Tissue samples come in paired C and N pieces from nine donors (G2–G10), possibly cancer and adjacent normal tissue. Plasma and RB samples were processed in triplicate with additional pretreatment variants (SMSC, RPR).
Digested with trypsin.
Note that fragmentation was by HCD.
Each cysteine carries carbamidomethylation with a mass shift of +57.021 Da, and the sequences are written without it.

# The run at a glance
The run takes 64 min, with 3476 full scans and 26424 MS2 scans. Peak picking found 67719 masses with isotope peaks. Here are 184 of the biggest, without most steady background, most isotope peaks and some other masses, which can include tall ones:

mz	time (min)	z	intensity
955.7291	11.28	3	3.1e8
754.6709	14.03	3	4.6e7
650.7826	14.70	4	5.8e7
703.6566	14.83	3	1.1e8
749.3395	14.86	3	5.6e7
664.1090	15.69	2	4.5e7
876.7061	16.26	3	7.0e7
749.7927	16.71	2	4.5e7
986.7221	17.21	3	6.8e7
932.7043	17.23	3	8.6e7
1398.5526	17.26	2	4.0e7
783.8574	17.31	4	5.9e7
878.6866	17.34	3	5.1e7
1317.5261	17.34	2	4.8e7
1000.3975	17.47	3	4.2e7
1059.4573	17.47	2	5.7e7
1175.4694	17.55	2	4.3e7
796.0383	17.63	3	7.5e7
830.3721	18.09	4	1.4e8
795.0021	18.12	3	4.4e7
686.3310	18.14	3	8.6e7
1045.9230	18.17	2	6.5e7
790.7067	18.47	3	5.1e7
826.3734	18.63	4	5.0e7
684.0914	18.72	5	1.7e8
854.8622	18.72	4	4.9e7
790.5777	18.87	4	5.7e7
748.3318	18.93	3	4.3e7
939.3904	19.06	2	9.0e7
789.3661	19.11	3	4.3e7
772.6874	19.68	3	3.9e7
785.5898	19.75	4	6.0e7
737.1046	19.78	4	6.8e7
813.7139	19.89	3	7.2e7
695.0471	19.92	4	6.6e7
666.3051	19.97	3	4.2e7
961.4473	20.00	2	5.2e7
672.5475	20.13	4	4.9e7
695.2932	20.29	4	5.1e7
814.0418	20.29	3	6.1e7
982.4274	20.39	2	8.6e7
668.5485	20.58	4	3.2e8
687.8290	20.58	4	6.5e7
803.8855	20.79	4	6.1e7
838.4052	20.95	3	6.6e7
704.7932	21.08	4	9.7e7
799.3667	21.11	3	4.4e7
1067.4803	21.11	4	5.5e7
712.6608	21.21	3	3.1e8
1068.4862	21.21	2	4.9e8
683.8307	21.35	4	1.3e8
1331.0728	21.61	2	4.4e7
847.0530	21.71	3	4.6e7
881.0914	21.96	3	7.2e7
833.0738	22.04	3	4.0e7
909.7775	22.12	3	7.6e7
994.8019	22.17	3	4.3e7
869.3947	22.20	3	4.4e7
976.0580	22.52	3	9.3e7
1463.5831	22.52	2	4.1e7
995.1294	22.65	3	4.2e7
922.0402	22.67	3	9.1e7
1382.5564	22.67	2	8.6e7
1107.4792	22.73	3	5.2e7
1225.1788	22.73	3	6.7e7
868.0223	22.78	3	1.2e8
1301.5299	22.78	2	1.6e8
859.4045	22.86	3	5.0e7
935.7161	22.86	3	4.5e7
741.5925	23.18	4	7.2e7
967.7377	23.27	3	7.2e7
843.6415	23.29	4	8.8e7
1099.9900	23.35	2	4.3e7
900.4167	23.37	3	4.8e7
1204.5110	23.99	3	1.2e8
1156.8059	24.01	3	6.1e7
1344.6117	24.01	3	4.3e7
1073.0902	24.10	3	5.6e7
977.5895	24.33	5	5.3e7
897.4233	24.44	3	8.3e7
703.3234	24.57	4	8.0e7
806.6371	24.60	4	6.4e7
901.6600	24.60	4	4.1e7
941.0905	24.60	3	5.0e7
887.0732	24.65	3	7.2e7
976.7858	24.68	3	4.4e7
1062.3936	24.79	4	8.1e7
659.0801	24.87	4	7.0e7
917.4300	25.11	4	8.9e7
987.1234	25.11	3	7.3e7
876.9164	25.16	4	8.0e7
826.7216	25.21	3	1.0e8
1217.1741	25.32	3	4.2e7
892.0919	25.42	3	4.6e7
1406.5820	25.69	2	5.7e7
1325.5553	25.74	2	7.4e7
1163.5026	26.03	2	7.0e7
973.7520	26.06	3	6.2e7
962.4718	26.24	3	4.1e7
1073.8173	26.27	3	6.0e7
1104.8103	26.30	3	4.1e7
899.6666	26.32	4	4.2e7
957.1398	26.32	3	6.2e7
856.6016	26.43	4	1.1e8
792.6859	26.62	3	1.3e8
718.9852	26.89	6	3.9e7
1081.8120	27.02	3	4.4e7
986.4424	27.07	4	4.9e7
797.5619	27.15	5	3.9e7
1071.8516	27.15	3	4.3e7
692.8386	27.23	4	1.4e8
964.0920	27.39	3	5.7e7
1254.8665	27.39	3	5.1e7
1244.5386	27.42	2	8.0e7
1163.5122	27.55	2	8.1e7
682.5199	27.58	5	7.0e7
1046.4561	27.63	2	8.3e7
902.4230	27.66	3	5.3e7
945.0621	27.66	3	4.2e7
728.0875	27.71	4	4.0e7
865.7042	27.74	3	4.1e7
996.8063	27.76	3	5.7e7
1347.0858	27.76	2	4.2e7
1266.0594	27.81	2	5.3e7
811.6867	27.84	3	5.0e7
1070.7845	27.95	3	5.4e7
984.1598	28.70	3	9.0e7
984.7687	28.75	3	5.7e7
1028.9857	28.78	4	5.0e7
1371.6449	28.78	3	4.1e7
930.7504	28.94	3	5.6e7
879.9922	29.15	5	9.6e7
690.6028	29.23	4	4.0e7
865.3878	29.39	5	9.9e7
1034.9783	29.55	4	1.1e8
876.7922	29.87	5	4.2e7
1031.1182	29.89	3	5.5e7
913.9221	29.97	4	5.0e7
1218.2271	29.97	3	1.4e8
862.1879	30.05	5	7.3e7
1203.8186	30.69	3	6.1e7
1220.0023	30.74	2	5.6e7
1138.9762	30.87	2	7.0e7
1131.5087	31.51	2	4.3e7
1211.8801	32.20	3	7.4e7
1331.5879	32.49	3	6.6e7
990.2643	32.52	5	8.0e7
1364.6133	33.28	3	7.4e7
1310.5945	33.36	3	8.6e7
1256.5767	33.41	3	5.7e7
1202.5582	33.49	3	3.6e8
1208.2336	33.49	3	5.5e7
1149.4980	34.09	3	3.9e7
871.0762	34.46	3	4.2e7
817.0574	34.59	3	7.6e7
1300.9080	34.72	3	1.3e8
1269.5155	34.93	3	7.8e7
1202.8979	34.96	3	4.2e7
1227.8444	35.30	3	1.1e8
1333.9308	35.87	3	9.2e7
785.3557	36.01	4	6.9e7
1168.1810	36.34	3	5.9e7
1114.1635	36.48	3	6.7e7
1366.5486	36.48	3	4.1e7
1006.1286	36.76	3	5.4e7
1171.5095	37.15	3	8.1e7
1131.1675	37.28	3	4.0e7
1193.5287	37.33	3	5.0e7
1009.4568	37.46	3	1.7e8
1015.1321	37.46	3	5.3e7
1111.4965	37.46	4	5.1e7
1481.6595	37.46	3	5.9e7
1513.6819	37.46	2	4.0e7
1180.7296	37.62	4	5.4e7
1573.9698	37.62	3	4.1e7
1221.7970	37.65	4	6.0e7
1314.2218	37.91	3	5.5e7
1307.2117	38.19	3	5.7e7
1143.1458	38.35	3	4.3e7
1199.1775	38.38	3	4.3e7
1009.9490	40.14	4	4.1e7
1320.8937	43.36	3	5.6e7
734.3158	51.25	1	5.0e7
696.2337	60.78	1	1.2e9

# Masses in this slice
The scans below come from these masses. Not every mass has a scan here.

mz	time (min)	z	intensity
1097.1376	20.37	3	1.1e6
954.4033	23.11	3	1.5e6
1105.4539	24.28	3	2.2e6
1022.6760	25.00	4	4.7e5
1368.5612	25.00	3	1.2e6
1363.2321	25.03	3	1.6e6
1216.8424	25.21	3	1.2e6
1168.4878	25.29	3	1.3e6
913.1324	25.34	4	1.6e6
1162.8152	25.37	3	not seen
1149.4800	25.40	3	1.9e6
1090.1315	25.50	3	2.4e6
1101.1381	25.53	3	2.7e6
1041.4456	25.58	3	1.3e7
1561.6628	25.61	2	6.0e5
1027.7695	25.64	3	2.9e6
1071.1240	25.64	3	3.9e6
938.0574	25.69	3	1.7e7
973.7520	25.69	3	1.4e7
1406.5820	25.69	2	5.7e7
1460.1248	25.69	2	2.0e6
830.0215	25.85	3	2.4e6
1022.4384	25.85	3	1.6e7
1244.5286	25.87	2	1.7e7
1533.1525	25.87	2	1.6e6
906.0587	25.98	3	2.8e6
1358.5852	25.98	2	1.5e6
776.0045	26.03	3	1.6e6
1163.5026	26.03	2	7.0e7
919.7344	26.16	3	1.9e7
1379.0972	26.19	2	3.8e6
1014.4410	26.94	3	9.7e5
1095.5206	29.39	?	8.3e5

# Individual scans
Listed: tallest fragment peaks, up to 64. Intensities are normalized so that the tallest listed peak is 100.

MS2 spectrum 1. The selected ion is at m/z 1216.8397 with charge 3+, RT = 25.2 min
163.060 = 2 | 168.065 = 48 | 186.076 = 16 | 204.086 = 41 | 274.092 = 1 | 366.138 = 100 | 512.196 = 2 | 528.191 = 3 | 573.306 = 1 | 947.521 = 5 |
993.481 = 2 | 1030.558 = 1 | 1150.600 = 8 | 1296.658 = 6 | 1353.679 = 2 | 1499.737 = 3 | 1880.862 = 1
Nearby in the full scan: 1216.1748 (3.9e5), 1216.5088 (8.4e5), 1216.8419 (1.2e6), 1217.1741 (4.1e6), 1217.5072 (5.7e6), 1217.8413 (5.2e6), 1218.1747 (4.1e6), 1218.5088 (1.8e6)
Peptide: not identified

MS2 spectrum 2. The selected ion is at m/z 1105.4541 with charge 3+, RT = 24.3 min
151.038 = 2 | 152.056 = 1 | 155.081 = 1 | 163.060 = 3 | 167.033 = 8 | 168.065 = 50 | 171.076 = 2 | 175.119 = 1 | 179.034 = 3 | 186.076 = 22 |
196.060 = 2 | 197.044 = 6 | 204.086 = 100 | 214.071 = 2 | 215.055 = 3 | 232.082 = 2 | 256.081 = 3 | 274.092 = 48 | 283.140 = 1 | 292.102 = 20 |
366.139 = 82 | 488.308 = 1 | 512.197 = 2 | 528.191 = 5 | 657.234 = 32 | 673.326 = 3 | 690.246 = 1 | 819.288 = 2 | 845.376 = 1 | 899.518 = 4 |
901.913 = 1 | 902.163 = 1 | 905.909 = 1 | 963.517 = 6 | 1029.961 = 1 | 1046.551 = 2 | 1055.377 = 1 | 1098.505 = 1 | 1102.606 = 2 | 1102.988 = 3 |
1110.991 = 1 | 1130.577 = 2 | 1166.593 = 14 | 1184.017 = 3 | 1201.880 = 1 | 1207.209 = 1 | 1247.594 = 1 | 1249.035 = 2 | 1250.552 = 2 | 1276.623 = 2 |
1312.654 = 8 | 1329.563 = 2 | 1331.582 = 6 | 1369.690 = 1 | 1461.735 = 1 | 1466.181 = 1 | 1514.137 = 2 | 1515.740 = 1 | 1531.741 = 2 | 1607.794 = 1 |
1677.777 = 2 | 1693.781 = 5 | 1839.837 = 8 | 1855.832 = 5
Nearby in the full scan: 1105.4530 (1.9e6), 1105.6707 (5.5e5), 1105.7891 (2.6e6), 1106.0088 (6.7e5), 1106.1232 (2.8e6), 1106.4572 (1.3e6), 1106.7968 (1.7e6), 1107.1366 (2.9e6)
Peptide: unassigned

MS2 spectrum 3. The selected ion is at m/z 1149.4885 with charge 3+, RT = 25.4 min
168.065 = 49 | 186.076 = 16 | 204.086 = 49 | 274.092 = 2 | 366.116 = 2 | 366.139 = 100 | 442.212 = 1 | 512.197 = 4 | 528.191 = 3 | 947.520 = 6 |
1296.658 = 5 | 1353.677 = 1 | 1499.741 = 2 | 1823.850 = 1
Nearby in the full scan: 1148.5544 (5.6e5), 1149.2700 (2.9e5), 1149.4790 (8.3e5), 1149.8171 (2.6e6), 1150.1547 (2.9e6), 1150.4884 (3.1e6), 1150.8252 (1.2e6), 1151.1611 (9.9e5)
Peptide: no peptide assigned

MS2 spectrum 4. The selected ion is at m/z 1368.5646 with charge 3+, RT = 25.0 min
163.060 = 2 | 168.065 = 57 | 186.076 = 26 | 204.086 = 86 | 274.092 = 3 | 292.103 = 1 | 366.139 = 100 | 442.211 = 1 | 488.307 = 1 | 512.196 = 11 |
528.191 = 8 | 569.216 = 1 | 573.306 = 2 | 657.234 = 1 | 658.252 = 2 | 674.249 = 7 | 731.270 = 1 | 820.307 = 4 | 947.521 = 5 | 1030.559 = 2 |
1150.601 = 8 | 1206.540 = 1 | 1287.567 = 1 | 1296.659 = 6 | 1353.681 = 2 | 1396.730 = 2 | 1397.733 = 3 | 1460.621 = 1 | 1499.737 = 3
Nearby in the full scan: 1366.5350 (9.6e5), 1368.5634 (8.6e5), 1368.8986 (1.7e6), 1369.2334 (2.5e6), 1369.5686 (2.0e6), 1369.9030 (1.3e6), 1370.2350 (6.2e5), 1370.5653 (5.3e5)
Peptide: NMTLLVEK, glycosylated (about 3156 Da of glycan, composition uncertain), fairly high, 90%
What each peak is:
488.307: y4
573.306: b5
442.211: b4-H2O
168.065: ox HexNAc-2H2O
186.076: ox HexNAc-H2O
204.086: ox HexNAc
366.139: ox HexHexNAc
512.196: ox HexHexNAcFuc
528.191: ox Hex2HexNAc
947.521: Y0
1150.601: Y1
1296.659: Y1+Fuc
1353.681: Y2
1499.737: Y2+Fuc

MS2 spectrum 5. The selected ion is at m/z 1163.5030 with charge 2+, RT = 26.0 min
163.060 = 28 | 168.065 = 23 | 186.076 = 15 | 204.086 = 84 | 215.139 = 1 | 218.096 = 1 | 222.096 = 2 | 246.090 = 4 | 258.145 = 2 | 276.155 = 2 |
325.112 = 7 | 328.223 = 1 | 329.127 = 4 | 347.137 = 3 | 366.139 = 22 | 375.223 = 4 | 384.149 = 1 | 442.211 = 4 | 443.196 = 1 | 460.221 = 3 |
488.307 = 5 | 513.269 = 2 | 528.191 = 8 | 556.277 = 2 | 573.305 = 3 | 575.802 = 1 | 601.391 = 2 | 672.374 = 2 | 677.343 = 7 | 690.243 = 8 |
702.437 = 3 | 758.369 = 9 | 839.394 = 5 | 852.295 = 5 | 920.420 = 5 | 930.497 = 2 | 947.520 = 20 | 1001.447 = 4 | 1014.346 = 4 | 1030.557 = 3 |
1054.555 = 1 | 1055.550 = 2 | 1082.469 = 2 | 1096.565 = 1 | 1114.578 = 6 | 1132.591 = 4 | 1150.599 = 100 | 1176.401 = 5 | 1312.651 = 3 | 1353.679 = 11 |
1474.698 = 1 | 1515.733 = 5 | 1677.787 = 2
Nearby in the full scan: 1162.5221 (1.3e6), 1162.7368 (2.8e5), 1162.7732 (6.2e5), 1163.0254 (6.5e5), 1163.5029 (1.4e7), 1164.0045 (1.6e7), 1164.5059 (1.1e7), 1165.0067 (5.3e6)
Peptide: N(+1378.48)MTLLVEK, fairly high, 90%
What each peak is:
276.155: y2 +EK
375.223: y3 +V
488.307: y4 +L
601.391: y5 +L
702.437: y6 +T
246.090: b2 +NM
347.137: b3 +T
460.221: b4 +L
573.305: b5 +L
672.374: b6 +V
258.145: y2-H2O
329.127: b3-H2O
442.211: b4-H2O
443.196: b4-NH3
556.277: b5-NH3
218.096: a2
168.065: ox HexNAc-2H2O
186.076: ox HexNAc-H2O
204.086: ox HexNAc
366.139: ox HexHexNAc
528.191: ox Hex2HexNAc
575.802: Y1++
677.343: Y2++
758.369: Y3++
839.394: Y4++
920.420: Y5++
947.520: Y0
1150.599: Y1
1353.679: Y2
1515.733: Y3
1677.787: Y4
215.139: internal TL
328.223: internal TLL

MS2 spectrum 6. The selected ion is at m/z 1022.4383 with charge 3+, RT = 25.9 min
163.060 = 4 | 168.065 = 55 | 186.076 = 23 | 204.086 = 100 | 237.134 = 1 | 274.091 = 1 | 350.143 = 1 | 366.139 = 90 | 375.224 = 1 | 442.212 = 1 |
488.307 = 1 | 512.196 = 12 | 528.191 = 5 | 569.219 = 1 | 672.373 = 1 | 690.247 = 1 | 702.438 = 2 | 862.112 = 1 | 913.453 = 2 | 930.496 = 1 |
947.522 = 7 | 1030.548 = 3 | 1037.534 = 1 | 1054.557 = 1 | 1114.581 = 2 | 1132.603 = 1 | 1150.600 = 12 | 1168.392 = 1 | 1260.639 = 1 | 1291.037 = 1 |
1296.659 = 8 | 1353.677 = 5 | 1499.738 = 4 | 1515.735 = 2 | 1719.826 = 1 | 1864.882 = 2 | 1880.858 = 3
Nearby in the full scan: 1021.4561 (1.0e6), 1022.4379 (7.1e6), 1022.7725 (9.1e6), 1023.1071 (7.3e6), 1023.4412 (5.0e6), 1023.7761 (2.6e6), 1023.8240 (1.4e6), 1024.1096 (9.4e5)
Peptide: NMTLLVEK carrying about 2118 Da of N-glycan of unsettled composition, fairly high, 90%
What each peak is:
375.224: y3 +VEK
488.307: y4 +L
702.438: y6 +TL
672.373: b6
442.212: b4-H2O
168.065: ox HexNAc-2H2O
186.076: ox HexNAc-H2O
204.086: ox HexNAc
366.139: ox HexHexNAc
512.196: ox HexHexNAcFuc
528.191: ox Hex2HexNAc
947.522: Y0
1150.600: Y1
1296.659: Y1+Fuc
1353.677: Y2
1499.738: Y2+Fuc
1515.735: Y3

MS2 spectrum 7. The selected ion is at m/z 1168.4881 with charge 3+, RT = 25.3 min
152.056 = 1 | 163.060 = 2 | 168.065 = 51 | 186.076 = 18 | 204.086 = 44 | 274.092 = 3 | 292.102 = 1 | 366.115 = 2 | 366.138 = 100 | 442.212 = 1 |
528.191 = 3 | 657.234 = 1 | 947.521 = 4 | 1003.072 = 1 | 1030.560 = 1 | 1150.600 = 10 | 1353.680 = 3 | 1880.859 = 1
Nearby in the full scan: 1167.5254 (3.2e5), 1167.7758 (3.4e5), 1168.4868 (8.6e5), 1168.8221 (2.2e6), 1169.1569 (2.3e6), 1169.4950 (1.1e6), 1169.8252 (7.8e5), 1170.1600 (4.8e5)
Peptide: unidentified

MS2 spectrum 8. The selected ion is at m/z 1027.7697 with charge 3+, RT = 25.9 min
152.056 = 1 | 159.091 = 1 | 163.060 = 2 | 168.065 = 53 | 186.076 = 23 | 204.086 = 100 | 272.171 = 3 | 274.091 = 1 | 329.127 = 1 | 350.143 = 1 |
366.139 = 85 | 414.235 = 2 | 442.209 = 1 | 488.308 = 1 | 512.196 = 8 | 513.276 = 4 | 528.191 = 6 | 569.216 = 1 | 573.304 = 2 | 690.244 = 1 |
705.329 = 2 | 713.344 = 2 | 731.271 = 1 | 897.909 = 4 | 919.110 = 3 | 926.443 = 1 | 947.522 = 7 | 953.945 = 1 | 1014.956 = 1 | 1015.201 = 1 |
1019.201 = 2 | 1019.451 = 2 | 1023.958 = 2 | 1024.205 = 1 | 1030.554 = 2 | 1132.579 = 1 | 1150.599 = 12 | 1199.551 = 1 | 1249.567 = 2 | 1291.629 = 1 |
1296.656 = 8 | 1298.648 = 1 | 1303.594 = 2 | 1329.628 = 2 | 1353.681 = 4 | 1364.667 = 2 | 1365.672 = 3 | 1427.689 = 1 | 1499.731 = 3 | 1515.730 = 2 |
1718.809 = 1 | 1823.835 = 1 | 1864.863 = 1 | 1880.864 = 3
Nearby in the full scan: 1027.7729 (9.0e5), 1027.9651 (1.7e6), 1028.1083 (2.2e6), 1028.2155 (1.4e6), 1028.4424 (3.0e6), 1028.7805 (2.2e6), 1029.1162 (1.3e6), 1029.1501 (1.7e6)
Peptide: N(+2133.77)MTLLVEK, fairly high, 90%
What each peak is:
488.308: y4
573.304: b5
329.127: b3-H2O
442.209: b4-H2O
168.065: ox HexNAc-2H2O
186.076: ox HexNAc-H2O
204.086: ox HexNAc
366.139: ox HexHexNAc
512.196: ox HexHexNAcFuc
528.191: ox Hex2HexNAc
947.522: Y0
1150.599: Y1
1296.656: Y1+Fuc
1353.681: Y2
1499.731: Y2+Fuc
1515.730: Y3

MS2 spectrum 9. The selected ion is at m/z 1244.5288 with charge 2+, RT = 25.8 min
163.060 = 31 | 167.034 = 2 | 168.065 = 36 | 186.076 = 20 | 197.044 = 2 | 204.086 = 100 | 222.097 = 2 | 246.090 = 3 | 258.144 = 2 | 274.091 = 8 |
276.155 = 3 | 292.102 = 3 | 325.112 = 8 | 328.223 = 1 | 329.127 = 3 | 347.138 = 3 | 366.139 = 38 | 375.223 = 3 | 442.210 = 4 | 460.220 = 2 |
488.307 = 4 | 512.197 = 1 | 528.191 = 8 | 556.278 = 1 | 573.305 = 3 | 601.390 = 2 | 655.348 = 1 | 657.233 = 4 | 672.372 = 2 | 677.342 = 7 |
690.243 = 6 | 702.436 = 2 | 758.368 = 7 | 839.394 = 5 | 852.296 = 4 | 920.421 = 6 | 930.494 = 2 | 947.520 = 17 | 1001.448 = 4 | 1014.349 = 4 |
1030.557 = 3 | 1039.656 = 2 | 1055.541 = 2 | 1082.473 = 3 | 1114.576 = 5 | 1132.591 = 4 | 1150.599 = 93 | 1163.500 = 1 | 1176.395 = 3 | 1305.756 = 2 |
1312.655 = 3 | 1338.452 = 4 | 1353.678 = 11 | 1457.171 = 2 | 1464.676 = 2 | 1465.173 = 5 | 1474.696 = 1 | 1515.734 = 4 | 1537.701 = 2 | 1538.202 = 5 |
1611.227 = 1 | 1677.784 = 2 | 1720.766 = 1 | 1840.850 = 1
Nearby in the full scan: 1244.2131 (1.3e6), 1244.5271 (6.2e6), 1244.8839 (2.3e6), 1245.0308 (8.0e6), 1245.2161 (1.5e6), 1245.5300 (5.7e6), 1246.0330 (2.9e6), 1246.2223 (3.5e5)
Peptide: NMTLLVEK, glycosylated (about 1541 Da of glycan, composition uncertain), fairly high, 90%
What each peak is:
276.155: y2 +EK
375.223: y3 +V
488.307: y4 +L
601.390: y5 +L
702.436: y6 +T
246.090: b2 +NM
347.138: b3 +T
460.220: b4 +L
573.305: b5 +L
672.372: b6 +V
258.144: y2-H2O
329.127: b3-H2O
442.210: b4-H2O
556.278: b5-NH3
655.348: b6-NH3
168.065: ox HexNAc-2H2O
186.076: ox HexNAc-H2O
204.086: ox HexNAc
366.139: ox HexHexNAc
528.191: ox Hex2HexNAc
677.342: Y2++
758.368: Y3++
839.394: Y4++
920.421: Y5++
947.520: Y0
1150.599: Y1
1353.678: Y2
1515.734: Y3
1677.784: Y4
328.223: internal TLL

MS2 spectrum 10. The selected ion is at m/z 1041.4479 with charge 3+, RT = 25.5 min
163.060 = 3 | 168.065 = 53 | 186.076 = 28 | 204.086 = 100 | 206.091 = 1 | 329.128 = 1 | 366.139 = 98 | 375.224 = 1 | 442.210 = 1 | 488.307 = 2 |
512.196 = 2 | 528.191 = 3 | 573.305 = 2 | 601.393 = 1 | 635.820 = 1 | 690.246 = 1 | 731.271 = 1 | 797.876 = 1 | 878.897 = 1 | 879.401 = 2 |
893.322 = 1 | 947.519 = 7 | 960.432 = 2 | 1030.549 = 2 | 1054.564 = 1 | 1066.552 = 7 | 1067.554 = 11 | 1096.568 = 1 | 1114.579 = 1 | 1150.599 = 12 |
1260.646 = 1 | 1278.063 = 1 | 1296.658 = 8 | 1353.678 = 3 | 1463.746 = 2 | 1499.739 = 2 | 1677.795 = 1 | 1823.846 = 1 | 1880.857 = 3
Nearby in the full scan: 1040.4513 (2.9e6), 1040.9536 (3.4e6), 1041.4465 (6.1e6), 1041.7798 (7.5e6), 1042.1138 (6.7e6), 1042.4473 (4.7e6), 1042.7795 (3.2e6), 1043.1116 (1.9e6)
Peptide: N(+2174.80)MTLLVEK, fairly high, 90%
What each peak is:
375.224: y3 +VEK
488.307: y4 +L
601.393: y5 +L
573.305: b5
329.128: b3-H2O
442.210: b4-H2O
168.065: ox HexNAc-2H2O
186.076: ox HexNAc-H2O
204.086: ox HexNAc
366.139: ox HexHexNAc
512.196: ox HexHexNAcFuc
528.191: ox Hex2HexNAc
947.519: Y0
1150.599: Y1
1296.658: Y1+Fuc
1353.678: Y2
1499.739: Y2+Fuc
1677.795: Y4

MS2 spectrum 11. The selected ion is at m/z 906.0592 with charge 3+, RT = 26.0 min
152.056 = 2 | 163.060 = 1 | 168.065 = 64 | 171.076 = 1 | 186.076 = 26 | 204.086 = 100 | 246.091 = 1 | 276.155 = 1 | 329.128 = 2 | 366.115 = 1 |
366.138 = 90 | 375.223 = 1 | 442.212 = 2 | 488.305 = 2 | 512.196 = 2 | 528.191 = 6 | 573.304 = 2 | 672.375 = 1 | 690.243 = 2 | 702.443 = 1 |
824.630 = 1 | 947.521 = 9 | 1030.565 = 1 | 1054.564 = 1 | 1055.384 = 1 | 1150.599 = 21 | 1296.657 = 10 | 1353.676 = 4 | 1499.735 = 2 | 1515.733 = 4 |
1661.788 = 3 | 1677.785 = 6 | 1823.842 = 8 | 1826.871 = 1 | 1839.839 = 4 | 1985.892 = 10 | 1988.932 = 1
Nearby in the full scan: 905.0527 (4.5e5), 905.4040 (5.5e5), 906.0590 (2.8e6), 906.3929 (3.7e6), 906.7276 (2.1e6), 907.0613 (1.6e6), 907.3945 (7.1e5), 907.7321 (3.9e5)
Peptide: N(+1768.64)MTLLVEK, fairly high, 90%
What each peak is:
276.155: y2 +EK
375.223: y3 +V
488.305: y4 +L
702.443: y6 +TL
246.091: b2 +NM
573.304: b5 +TLL
672.375: b6 +V
329.128: b3-H2O
442.212: b4-H2O
168.065: ox HexNAc-2H2O
186.076: ox HexNAc-H2O
204.086: ox HexNAc
366.138: ox HexHexNAc
512.196: ox HexHexNAcFuc
528.191: ox Hex2HexNAc
947.521: Y0
1150.599: Y1
1296.657: Y1+Fuc
1353.676: Y2
1499.735: Y2+Fuc
1515.733: Y3
1677.785: Y4
1839.839: Y5

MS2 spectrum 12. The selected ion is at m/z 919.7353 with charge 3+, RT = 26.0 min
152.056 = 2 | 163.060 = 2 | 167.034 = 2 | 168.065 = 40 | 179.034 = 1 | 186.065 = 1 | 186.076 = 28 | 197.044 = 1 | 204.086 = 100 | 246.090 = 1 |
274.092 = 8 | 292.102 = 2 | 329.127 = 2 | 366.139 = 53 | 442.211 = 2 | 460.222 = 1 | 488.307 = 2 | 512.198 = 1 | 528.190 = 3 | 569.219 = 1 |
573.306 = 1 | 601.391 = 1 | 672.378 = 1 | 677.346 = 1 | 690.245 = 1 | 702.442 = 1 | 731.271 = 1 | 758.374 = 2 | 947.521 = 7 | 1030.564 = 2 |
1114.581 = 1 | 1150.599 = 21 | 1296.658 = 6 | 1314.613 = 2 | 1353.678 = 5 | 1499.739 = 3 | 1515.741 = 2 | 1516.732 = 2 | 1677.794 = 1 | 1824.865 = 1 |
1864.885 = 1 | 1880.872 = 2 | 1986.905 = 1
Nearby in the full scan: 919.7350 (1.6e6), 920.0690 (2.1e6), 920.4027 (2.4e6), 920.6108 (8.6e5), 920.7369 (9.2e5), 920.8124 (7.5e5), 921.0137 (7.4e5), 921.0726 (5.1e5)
Peptide: NMTLLVEK plus an N-glycan near 1810 Da; its composition is open, fairly high, 90%
What each peak is:
488.307: y4
601.391: y5 +L
702.442: y6 +T
246.090: b2 +NM
460.222: b4 +TL
573.306: b5 +L
672.378: b6 +V
329.127: b3-H2O
442.211: b4-H2O
168.065: ox HexNAc-2H2O
186.076: ox HexNAc-H2O
204.086: ox HexNAc
366.139: ox HexHexNAc
512.198: ox HexHexNAcFuc
528.190: ox Hex2HexNAc
677.346: Y2++
758.374: Y3++
947.521: Y0
1150.599: Y1
1296.658: Y1+Fuc
1353.678: Y2
1499.739: Y2+Fuc
1515.741: Y3
1677.794: Y4
1516.732: Y3 isotope

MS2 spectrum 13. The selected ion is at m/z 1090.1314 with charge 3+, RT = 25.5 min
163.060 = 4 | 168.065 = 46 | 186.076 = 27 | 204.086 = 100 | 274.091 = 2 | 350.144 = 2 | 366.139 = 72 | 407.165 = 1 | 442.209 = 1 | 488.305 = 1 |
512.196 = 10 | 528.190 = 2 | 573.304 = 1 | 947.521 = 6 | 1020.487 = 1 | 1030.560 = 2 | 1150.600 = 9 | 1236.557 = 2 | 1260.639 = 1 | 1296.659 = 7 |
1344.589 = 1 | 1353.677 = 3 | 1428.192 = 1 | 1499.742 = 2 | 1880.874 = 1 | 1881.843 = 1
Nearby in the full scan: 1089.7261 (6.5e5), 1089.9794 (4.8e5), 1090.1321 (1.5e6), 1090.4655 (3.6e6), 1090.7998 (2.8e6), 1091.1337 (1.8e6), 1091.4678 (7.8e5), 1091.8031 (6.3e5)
Peptide: NMTLLVEK plus an N-glycan near 2321 Da; its composition is open, fairly high, 90%
What each peak is:
488.305: y4
573.304: b5
442.209: b4-H2O
168.065: ox HexNAc-2H2O
186.076: ox HexNAc-H2O
204.086: ox HexNAc
366.139: ox HexHexNAc
512.196: ox HexHexNAcFuc
528.190: ox Hex2HexNAc
947.521: Y0
1150.600: Y1
1296.659: Y1+Fuc
1353.677: Y2
1499.742: Y2+Fuc

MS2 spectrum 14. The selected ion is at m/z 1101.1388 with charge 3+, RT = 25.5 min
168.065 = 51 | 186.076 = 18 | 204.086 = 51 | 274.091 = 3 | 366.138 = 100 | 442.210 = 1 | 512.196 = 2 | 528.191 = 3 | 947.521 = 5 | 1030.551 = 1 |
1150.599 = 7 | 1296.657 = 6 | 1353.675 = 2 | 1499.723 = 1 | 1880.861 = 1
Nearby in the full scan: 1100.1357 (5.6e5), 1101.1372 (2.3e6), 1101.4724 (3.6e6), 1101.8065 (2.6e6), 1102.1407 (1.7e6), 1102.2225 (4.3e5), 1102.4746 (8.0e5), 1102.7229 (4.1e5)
Peptide: no peptide assigned

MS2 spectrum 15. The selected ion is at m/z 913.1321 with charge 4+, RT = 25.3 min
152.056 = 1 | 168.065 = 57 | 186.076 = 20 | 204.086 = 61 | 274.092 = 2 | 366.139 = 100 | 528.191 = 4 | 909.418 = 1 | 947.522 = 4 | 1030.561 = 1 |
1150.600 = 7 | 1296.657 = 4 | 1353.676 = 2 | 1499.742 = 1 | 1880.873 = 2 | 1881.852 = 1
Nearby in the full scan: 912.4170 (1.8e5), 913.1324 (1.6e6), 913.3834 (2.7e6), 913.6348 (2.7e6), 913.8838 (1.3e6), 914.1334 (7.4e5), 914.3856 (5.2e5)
Peptide: unknown

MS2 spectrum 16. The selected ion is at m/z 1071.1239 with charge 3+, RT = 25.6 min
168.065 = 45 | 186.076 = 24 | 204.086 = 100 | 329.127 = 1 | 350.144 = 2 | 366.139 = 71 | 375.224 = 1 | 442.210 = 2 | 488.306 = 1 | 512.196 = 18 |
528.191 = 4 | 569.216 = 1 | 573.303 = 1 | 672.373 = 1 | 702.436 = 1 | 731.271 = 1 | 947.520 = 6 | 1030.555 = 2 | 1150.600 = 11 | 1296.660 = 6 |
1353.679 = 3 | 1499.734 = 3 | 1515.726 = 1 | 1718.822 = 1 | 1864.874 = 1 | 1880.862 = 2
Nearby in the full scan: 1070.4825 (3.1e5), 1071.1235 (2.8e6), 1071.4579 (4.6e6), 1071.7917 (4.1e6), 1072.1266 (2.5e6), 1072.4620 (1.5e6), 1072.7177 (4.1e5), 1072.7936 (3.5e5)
Peptide: NMTLLVEK, glycosylated (about 2264 Da of glycan, composition uncertain), fairly high, 90%
What each peak is:
375.224: y3 +VEK
488.306: y4 +L
702.436: y6 +TL
573.303: b5
672.373: b6 +V
329.127: b3-H2O
442.210: b4-H2O
168.065: ox HexNAc-2H2O
186.076: ox HexNAc-H2O
204.086: ox HexNAc
366.139: ox HexHexNAc
512.196: ox HexHexNAcFuc
528.191: ox Hex2HexNAc
947.520: Y0
1150.600: Y1
1296.660: Y1+Fuc
1353.679: Y2
1499.734: Y2+Fuc
1515.726: Y3

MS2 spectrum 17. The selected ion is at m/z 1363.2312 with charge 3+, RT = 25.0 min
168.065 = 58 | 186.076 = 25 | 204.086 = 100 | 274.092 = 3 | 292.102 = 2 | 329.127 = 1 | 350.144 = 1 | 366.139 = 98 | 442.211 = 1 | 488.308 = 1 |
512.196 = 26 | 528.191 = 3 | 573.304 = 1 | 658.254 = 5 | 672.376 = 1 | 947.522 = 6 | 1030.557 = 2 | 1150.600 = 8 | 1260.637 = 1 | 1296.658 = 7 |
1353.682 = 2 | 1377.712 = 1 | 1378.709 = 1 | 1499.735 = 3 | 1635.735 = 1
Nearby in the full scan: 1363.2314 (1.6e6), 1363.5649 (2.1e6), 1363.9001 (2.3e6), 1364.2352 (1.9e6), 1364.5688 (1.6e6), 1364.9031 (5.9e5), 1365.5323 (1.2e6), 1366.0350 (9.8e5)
Peptide: NMTLLVEK carrying about 3139 Da of N-glycan of unsettled composition, taking the precursor as the M+1 isotope peak, fairly high, 90%
What each peak is:
488.308: y4
573.304: b5
672.376: b6 +V
329.127: b3-H2O
442.211: b4-H2O
168.065: ox HexNAc-2H2O
186.076: ox HexNAc-H2O
204.086: ox HexNAc
274.092: ox NeuAc-H2O
292.102: ox NeuAc
366.139: ox HexHexNAc
512.196: ox HexHexNAcFuc
528.191: ox Hex2HexNAc
947.522: Y0
1150.600: Y1
1296.658: Y1+Fuc
1353.682: Y2
1499.735: Y2+Fuc

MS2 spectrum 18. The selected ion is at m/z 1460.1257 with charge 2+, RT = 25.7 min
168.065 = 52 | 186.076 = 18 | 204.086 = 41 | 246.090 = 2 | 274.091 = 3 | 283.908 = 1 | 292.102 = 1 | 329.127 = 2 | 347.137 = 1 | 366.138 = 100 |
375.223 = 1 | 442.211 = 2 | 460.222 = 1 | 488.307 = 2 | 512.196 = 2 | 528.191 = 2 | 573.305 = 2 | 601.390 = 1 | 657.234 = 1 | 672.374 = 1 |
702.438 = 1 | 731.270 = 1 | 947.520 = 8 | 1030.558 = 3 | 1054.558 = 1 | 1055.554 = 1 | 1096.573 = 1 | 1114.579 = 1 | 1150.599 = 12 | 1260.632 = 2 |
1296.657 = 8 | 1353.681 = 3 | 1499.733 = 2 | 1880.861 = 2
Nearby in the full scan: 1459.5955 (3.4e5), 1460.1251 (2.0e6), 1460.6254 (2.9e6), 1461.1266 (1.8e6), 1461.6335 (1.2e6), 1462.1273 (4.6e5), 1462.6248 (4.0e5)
Peptide: NMTLLVEK, glycosylated (about 1972 Da of glycan, composition uncertain), fairly high, 90%
What each peak is:
375.223: y3 +VEK
488.307: y4 +L
601.390: y5 +L
702.438: y6 +T
246.090: b2 +NM
347.137: b3 +T
460.222: b4 +L
573.305: b5 +L
672.374: b6 +V
329.127: b3-H2O
442.211: b4-H2O
168.065: ox HexNAc-2H2O
186.076: ox HexNAc-H2O
204.086: ox HexNAc
366.138: ox HexHexNAc
512.196: ox HexHexNAcFuc
528.191: ox Hex2HexNAc
947.520: Y0
1150.599: Y1
1296.657: Y1+Fuc
1353.681: Y2
1499.733: Y2+Fuc

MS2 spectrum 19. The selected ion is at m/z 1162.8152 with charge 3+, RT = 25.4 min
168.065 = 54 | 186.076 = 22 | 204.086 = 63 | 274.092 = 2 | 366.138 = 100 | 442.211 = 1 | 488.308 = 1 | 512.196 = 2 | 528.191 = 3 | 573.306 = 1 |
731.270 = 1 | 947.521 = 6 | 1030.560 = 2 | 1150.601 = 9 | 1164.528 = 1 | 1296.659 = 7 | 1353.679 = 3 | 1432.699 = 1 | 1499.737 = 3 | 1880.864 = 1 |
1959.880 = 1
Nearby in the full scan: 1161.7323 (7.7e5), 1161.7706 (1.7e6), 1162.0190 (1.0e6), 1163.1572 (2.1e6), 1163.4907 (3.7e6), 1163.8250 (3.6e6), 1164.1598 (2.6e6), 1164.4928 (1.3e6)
Peptide: NMTLLVEK carrying about 2538 Da of N-glycan of unsettled composition, taking the precursor as the M+1 isotope peak, fairly high, 90%
What each peak is:
488.308: y4
573.306: b5
442.211: b4-H2O
168.065: ox HexNAc-2H2O
186.076: ox HexNAc-H2O
204.086: ox HexNAc
274.092: ox NeuAc-H2O
366.138: ox HexHexNAc
512.196: ox HexHexNAcFuc
528.191: ox Hex2HexNAc
947.521: Y0
1150.601: Y1
1296.659: Y1+Fuc
1353.679: Y2
1499.737: Y2+Fuc

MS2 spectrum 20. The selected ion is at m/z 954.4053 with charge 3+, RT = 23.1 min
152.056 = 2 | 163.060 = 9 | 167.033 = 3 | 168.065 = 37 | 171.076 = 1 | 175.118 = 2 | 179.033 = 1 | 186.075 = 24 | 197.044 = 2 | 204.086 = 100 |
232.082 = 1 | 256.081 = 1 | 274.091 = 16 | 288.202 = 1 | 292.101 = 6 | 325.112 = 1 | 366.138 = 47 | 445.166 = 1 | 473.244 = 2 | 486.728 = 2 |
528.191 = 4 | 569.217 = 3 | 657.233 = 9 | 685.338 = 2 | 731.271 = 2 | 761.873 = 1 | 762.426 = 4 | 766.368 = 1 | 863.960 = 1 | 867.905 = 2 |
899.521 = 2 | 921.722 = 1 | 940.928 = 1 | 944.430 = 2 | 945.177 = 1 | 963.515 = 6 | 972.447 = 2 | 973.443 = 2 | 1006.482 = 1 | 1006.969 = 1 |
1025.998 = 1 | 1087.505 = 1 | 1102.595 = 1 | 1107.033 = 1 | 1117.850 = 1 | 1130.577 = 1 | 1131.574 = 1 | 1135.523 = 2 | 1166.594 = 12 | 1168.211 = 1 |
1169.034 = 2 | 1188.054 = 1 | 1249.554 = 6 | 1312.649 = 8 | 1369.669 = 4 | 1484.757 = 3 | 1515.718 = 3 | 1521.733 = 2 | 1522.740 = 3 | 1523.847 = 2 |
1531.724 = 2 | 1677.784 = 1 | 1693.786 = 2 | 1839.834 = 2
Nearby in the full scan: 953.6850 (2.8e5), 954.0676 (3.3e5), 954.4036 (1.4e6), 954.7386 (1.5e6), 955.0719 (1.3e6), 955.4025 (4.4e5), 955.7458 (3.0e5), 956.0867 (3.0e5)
Peptide: not identified

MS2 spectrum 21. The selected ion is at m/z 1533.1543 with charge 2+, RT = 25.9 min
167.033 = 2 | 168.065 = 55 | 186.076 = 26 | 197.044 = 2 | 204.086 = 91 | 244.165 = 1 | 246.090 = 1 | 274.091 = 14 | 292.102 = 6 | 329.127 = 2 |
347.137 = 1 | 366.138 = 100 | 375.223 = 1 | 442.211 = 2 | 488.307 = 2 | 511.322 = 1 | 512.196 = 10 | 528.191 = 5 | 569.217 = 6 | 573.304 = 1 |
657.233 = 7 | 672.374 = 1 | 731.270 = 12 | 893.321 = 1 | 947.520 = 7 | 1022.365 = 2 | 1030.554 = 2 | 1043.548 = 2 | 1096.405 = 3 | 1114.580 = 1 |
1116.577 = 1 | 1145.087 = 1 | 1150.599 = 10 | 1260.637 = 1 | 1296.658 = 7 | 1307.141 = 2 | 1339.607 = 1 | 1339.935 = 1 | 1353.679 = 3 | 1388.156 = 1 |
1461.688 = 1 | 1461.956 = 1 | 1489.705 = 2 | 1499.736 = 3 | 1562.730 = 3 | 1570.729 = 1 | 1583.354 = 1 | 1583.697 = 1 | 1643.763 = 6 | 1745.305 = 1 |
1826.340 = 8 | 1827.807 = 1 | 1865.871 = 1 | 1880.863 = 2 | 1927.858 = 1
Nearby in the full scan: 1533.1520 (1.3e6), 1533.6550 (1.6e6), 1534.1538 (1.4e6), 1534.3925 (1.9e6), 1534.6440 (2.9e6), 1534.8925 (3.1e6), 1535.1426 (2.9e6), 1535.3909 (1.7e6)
Peptide: NMTLLVEK with an N-glycan of about 2118 Da, composition not settled, fairly high, 90%
What each peak is:
375.223: y3 +VEK
488.307: y4 +L
246.090: b2 +NM
347.137: b3 +T
573.304: b5 +LL
672.374: b6 +V
329.127: b3-H2O
442.211: b4-H2O
168.065: ox HexNAc-2H2O
186.076: ox HexNAc-H2O
204.086: ox HexNAc
366.138: ox HexHexNAc
512.196: ox HexHexNAcFuc
528.191: ox Hex2HexNAc
947.520: Y0
1150.599: Y1
1296.658: Y1+Fuc
1353.679: Y2
1499.736: Y2+Fuc

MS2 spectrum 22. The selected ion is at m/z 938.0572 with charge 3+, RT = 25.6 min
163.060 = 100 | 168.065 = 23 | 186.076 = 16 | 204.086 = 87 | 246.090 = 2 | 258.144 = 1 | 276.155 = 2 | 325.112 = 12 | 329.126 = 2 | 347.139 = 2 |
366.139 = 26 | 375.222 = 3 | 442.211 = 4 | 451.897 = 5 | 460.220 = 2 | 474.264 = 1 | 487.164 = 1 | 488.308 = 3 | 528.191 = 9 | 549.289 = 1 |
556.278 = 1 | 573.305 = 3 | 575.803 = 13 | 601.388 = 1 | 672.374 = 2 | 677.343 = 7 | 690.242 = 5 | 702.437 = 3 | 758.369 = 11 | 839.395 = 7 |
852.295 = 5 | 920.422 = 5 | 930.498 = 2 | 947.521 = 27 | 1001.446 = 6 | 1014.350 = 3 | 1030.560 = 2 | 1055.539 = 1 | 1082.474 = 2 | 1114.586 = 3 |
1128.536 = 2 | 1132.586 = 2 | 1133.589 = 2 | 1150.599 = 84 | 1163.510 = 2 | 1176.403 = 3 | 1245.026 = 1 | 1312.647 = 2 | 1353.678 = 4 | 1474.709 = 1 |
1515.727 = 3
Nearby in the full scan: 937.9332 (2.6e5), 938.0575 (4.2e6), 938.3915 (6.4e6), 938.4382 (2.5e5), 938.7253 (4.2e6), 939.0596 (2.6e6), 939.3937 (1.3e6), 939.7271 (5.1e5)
Peptide: N(+1864.63)MTLLVEK, fairly high, 90%
What each peak is:
276.155: y2 +EK
375.222: y3 +V
488.308: y4 +L
601.388: y5 +L
702.437: y6 +T
246.090: b2 +NM
347.139: b3 +T
460.220: b4 +L
573.305: b5 +L
672.374: b6 +V
258.144: y2-H2O
329.126: b3-H2O
442.211: b4-H2O
556.278: b5-NH3
168.065: ox HexNAc-2H2O
186.076: ox HexNAc-H2O
204.086: ox HexNAc
366.139: ox HexHexNAc
451.897: Y2+++
474.264: Y0++
528.191: ox Hex2HexNAc
575.803: Y1++
677.343: Y2++
758.369: Y3++
839.395: Y4++
920.422: Y5++
947.521: Y0
1150.599: Y1
1353.678: Y2
1515.727: Y3

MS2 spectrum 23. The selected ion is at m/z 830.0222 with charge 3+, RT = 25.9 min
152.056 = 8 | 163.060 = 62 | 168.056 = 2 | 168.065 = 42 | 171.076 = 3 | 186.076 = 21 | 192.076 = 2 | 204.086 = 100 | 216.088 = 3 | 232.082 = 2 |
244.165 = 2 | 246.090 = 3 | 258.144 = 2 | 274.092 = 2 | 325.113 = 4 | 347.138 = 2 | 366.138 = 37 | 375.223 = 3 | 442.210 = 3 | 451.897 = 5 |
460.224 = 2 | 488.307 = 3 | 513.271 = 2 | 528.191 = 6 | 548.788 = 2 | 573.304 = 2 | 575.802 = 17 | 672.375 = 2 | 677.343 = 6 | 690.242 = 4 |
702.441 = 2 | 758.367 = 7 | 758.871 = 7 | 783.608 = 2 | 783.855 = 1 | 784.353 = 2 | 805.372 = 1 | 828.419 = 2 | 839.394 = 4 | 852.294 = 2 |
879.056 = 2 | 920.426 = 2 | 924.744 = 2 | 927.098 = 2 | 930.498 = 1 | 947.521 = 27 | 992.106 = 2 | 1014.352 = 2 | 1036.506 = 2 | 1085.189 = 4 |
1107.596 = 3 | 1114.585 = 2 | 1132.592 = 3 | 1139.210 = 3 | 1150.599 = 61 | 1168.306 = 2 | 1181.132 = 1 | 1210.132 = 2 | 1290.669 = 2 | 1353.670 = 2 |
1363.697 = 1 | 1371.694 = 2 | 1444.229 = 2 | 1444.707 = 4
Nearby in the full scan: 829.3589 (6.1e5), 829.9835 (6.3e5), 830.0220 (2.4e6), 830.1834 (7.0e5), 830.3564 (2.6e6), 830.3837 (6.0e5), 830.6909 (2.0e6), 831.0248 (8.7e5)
Peptide: N(+1540.53)MTLLVEK, fairly high, 90%
What each peak is:
375.223: y3 +VEK
488.307: y4 +L
702.441: y6 +TL
246.090: b2 +NM
347.138: b3 +T
460.224: b4 +L
573.304: b5 +L
672.375: b6 +V
258.144: y2-H2O
442.210: b4-H2O
168.065: ox HexNAc-2H2O
186.076: ox HexNAc-H2O
204.086: ox HexNAc
366.138: ox HexHexNAc
451.897: Y2+++
528.191: ox Hex2HexNAc
575.802: Y1++
677.343: Y2++
758.367: Y3++
839.394: Y4++
920.426: Y5++
947.521: Y0
1150.599: Y1
1353.670: Y2
758.871: Y3++ isotope

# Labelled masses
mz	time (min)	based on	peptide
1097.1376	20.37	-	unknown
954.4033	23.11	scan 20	unknown
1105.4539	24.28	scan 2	unknown
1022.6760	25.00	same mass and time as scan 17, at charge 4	NMTLLVEK with an N-glycan of about 3139 Da, composition not settled, taking the precursor as the M+1 isotope peak
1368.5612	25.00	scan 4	NMTLLVEK, glycosylated (about 3156 Da of glycan, composition uncertain)
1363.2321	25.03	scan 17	NMTLLVEK, glycosylated (about 3139 Da of glycan, composition uncertain), taking the precursor as the M+1 isotope peak
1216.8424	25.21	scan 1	unknown
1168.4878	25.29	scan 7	unknown
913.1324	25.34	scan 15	unknown
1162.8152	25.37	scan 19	NMTLLVEK carrying about 2538 Da of N-glycan of unsettled composition, taking the precursor as the M+1 isotope peak
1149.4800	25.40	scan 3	unknown
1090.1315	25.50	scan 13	NMTLLVEK carrying about 2321 Da of N-glycan of unsettled composition
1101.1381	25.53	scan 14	unknown
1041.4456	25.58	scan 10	N(+2174.80)MTLLVEK
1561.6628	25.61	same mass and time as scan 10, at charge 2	N(+2174.80)MTLLVEK
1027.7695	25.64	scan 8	N(+2133.77)MTLLVEK
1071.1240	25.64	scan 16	NMTLLVEK carrying about 2264 Da of N-glycan of unsettled composition
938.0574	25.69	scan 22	N(+1864.63)MTLLVEK
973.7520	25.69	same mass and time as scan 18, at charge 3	NMTLLVEK with an N-glycan of about 1972 Da, composition not settled
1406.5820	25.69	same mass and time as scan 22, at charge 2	N(+1864.63)MTLLVEK
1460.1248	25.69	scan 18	NMTLLVEK with an N-glycan of about 1972 Da, composition not settled
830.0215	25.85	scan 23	N(+1540.53)MTLLVEK
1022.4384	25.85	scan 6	NMTLLVEK with an N-glycan of about 2118 Da, composition not settled
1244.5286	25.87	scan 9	NMTLLVEK, glycosylated (about 1541 Da of glycan, composition uncertain)
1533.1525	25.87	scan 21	NMTLLVEK carrying about 2118 Da of N-glycan of unsettled composition
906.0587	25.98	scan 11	N(+1768.64)MTLLVEK
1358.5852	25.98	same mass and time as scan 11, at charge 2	N(+1768.64)MTLLVEK
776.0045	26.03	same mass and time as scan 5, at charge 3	N(+1378.48)MTLLVEK
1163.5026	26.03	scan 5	N(+1378.48)MTLLVEK
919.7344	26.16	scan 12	NMTLLVEK carrying about 1810 Da of N-glycan of unsettled composition
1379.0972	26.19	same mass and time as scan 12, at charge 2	NMTLLVEK plus an N-glycan near 1810 Da; its composition is open
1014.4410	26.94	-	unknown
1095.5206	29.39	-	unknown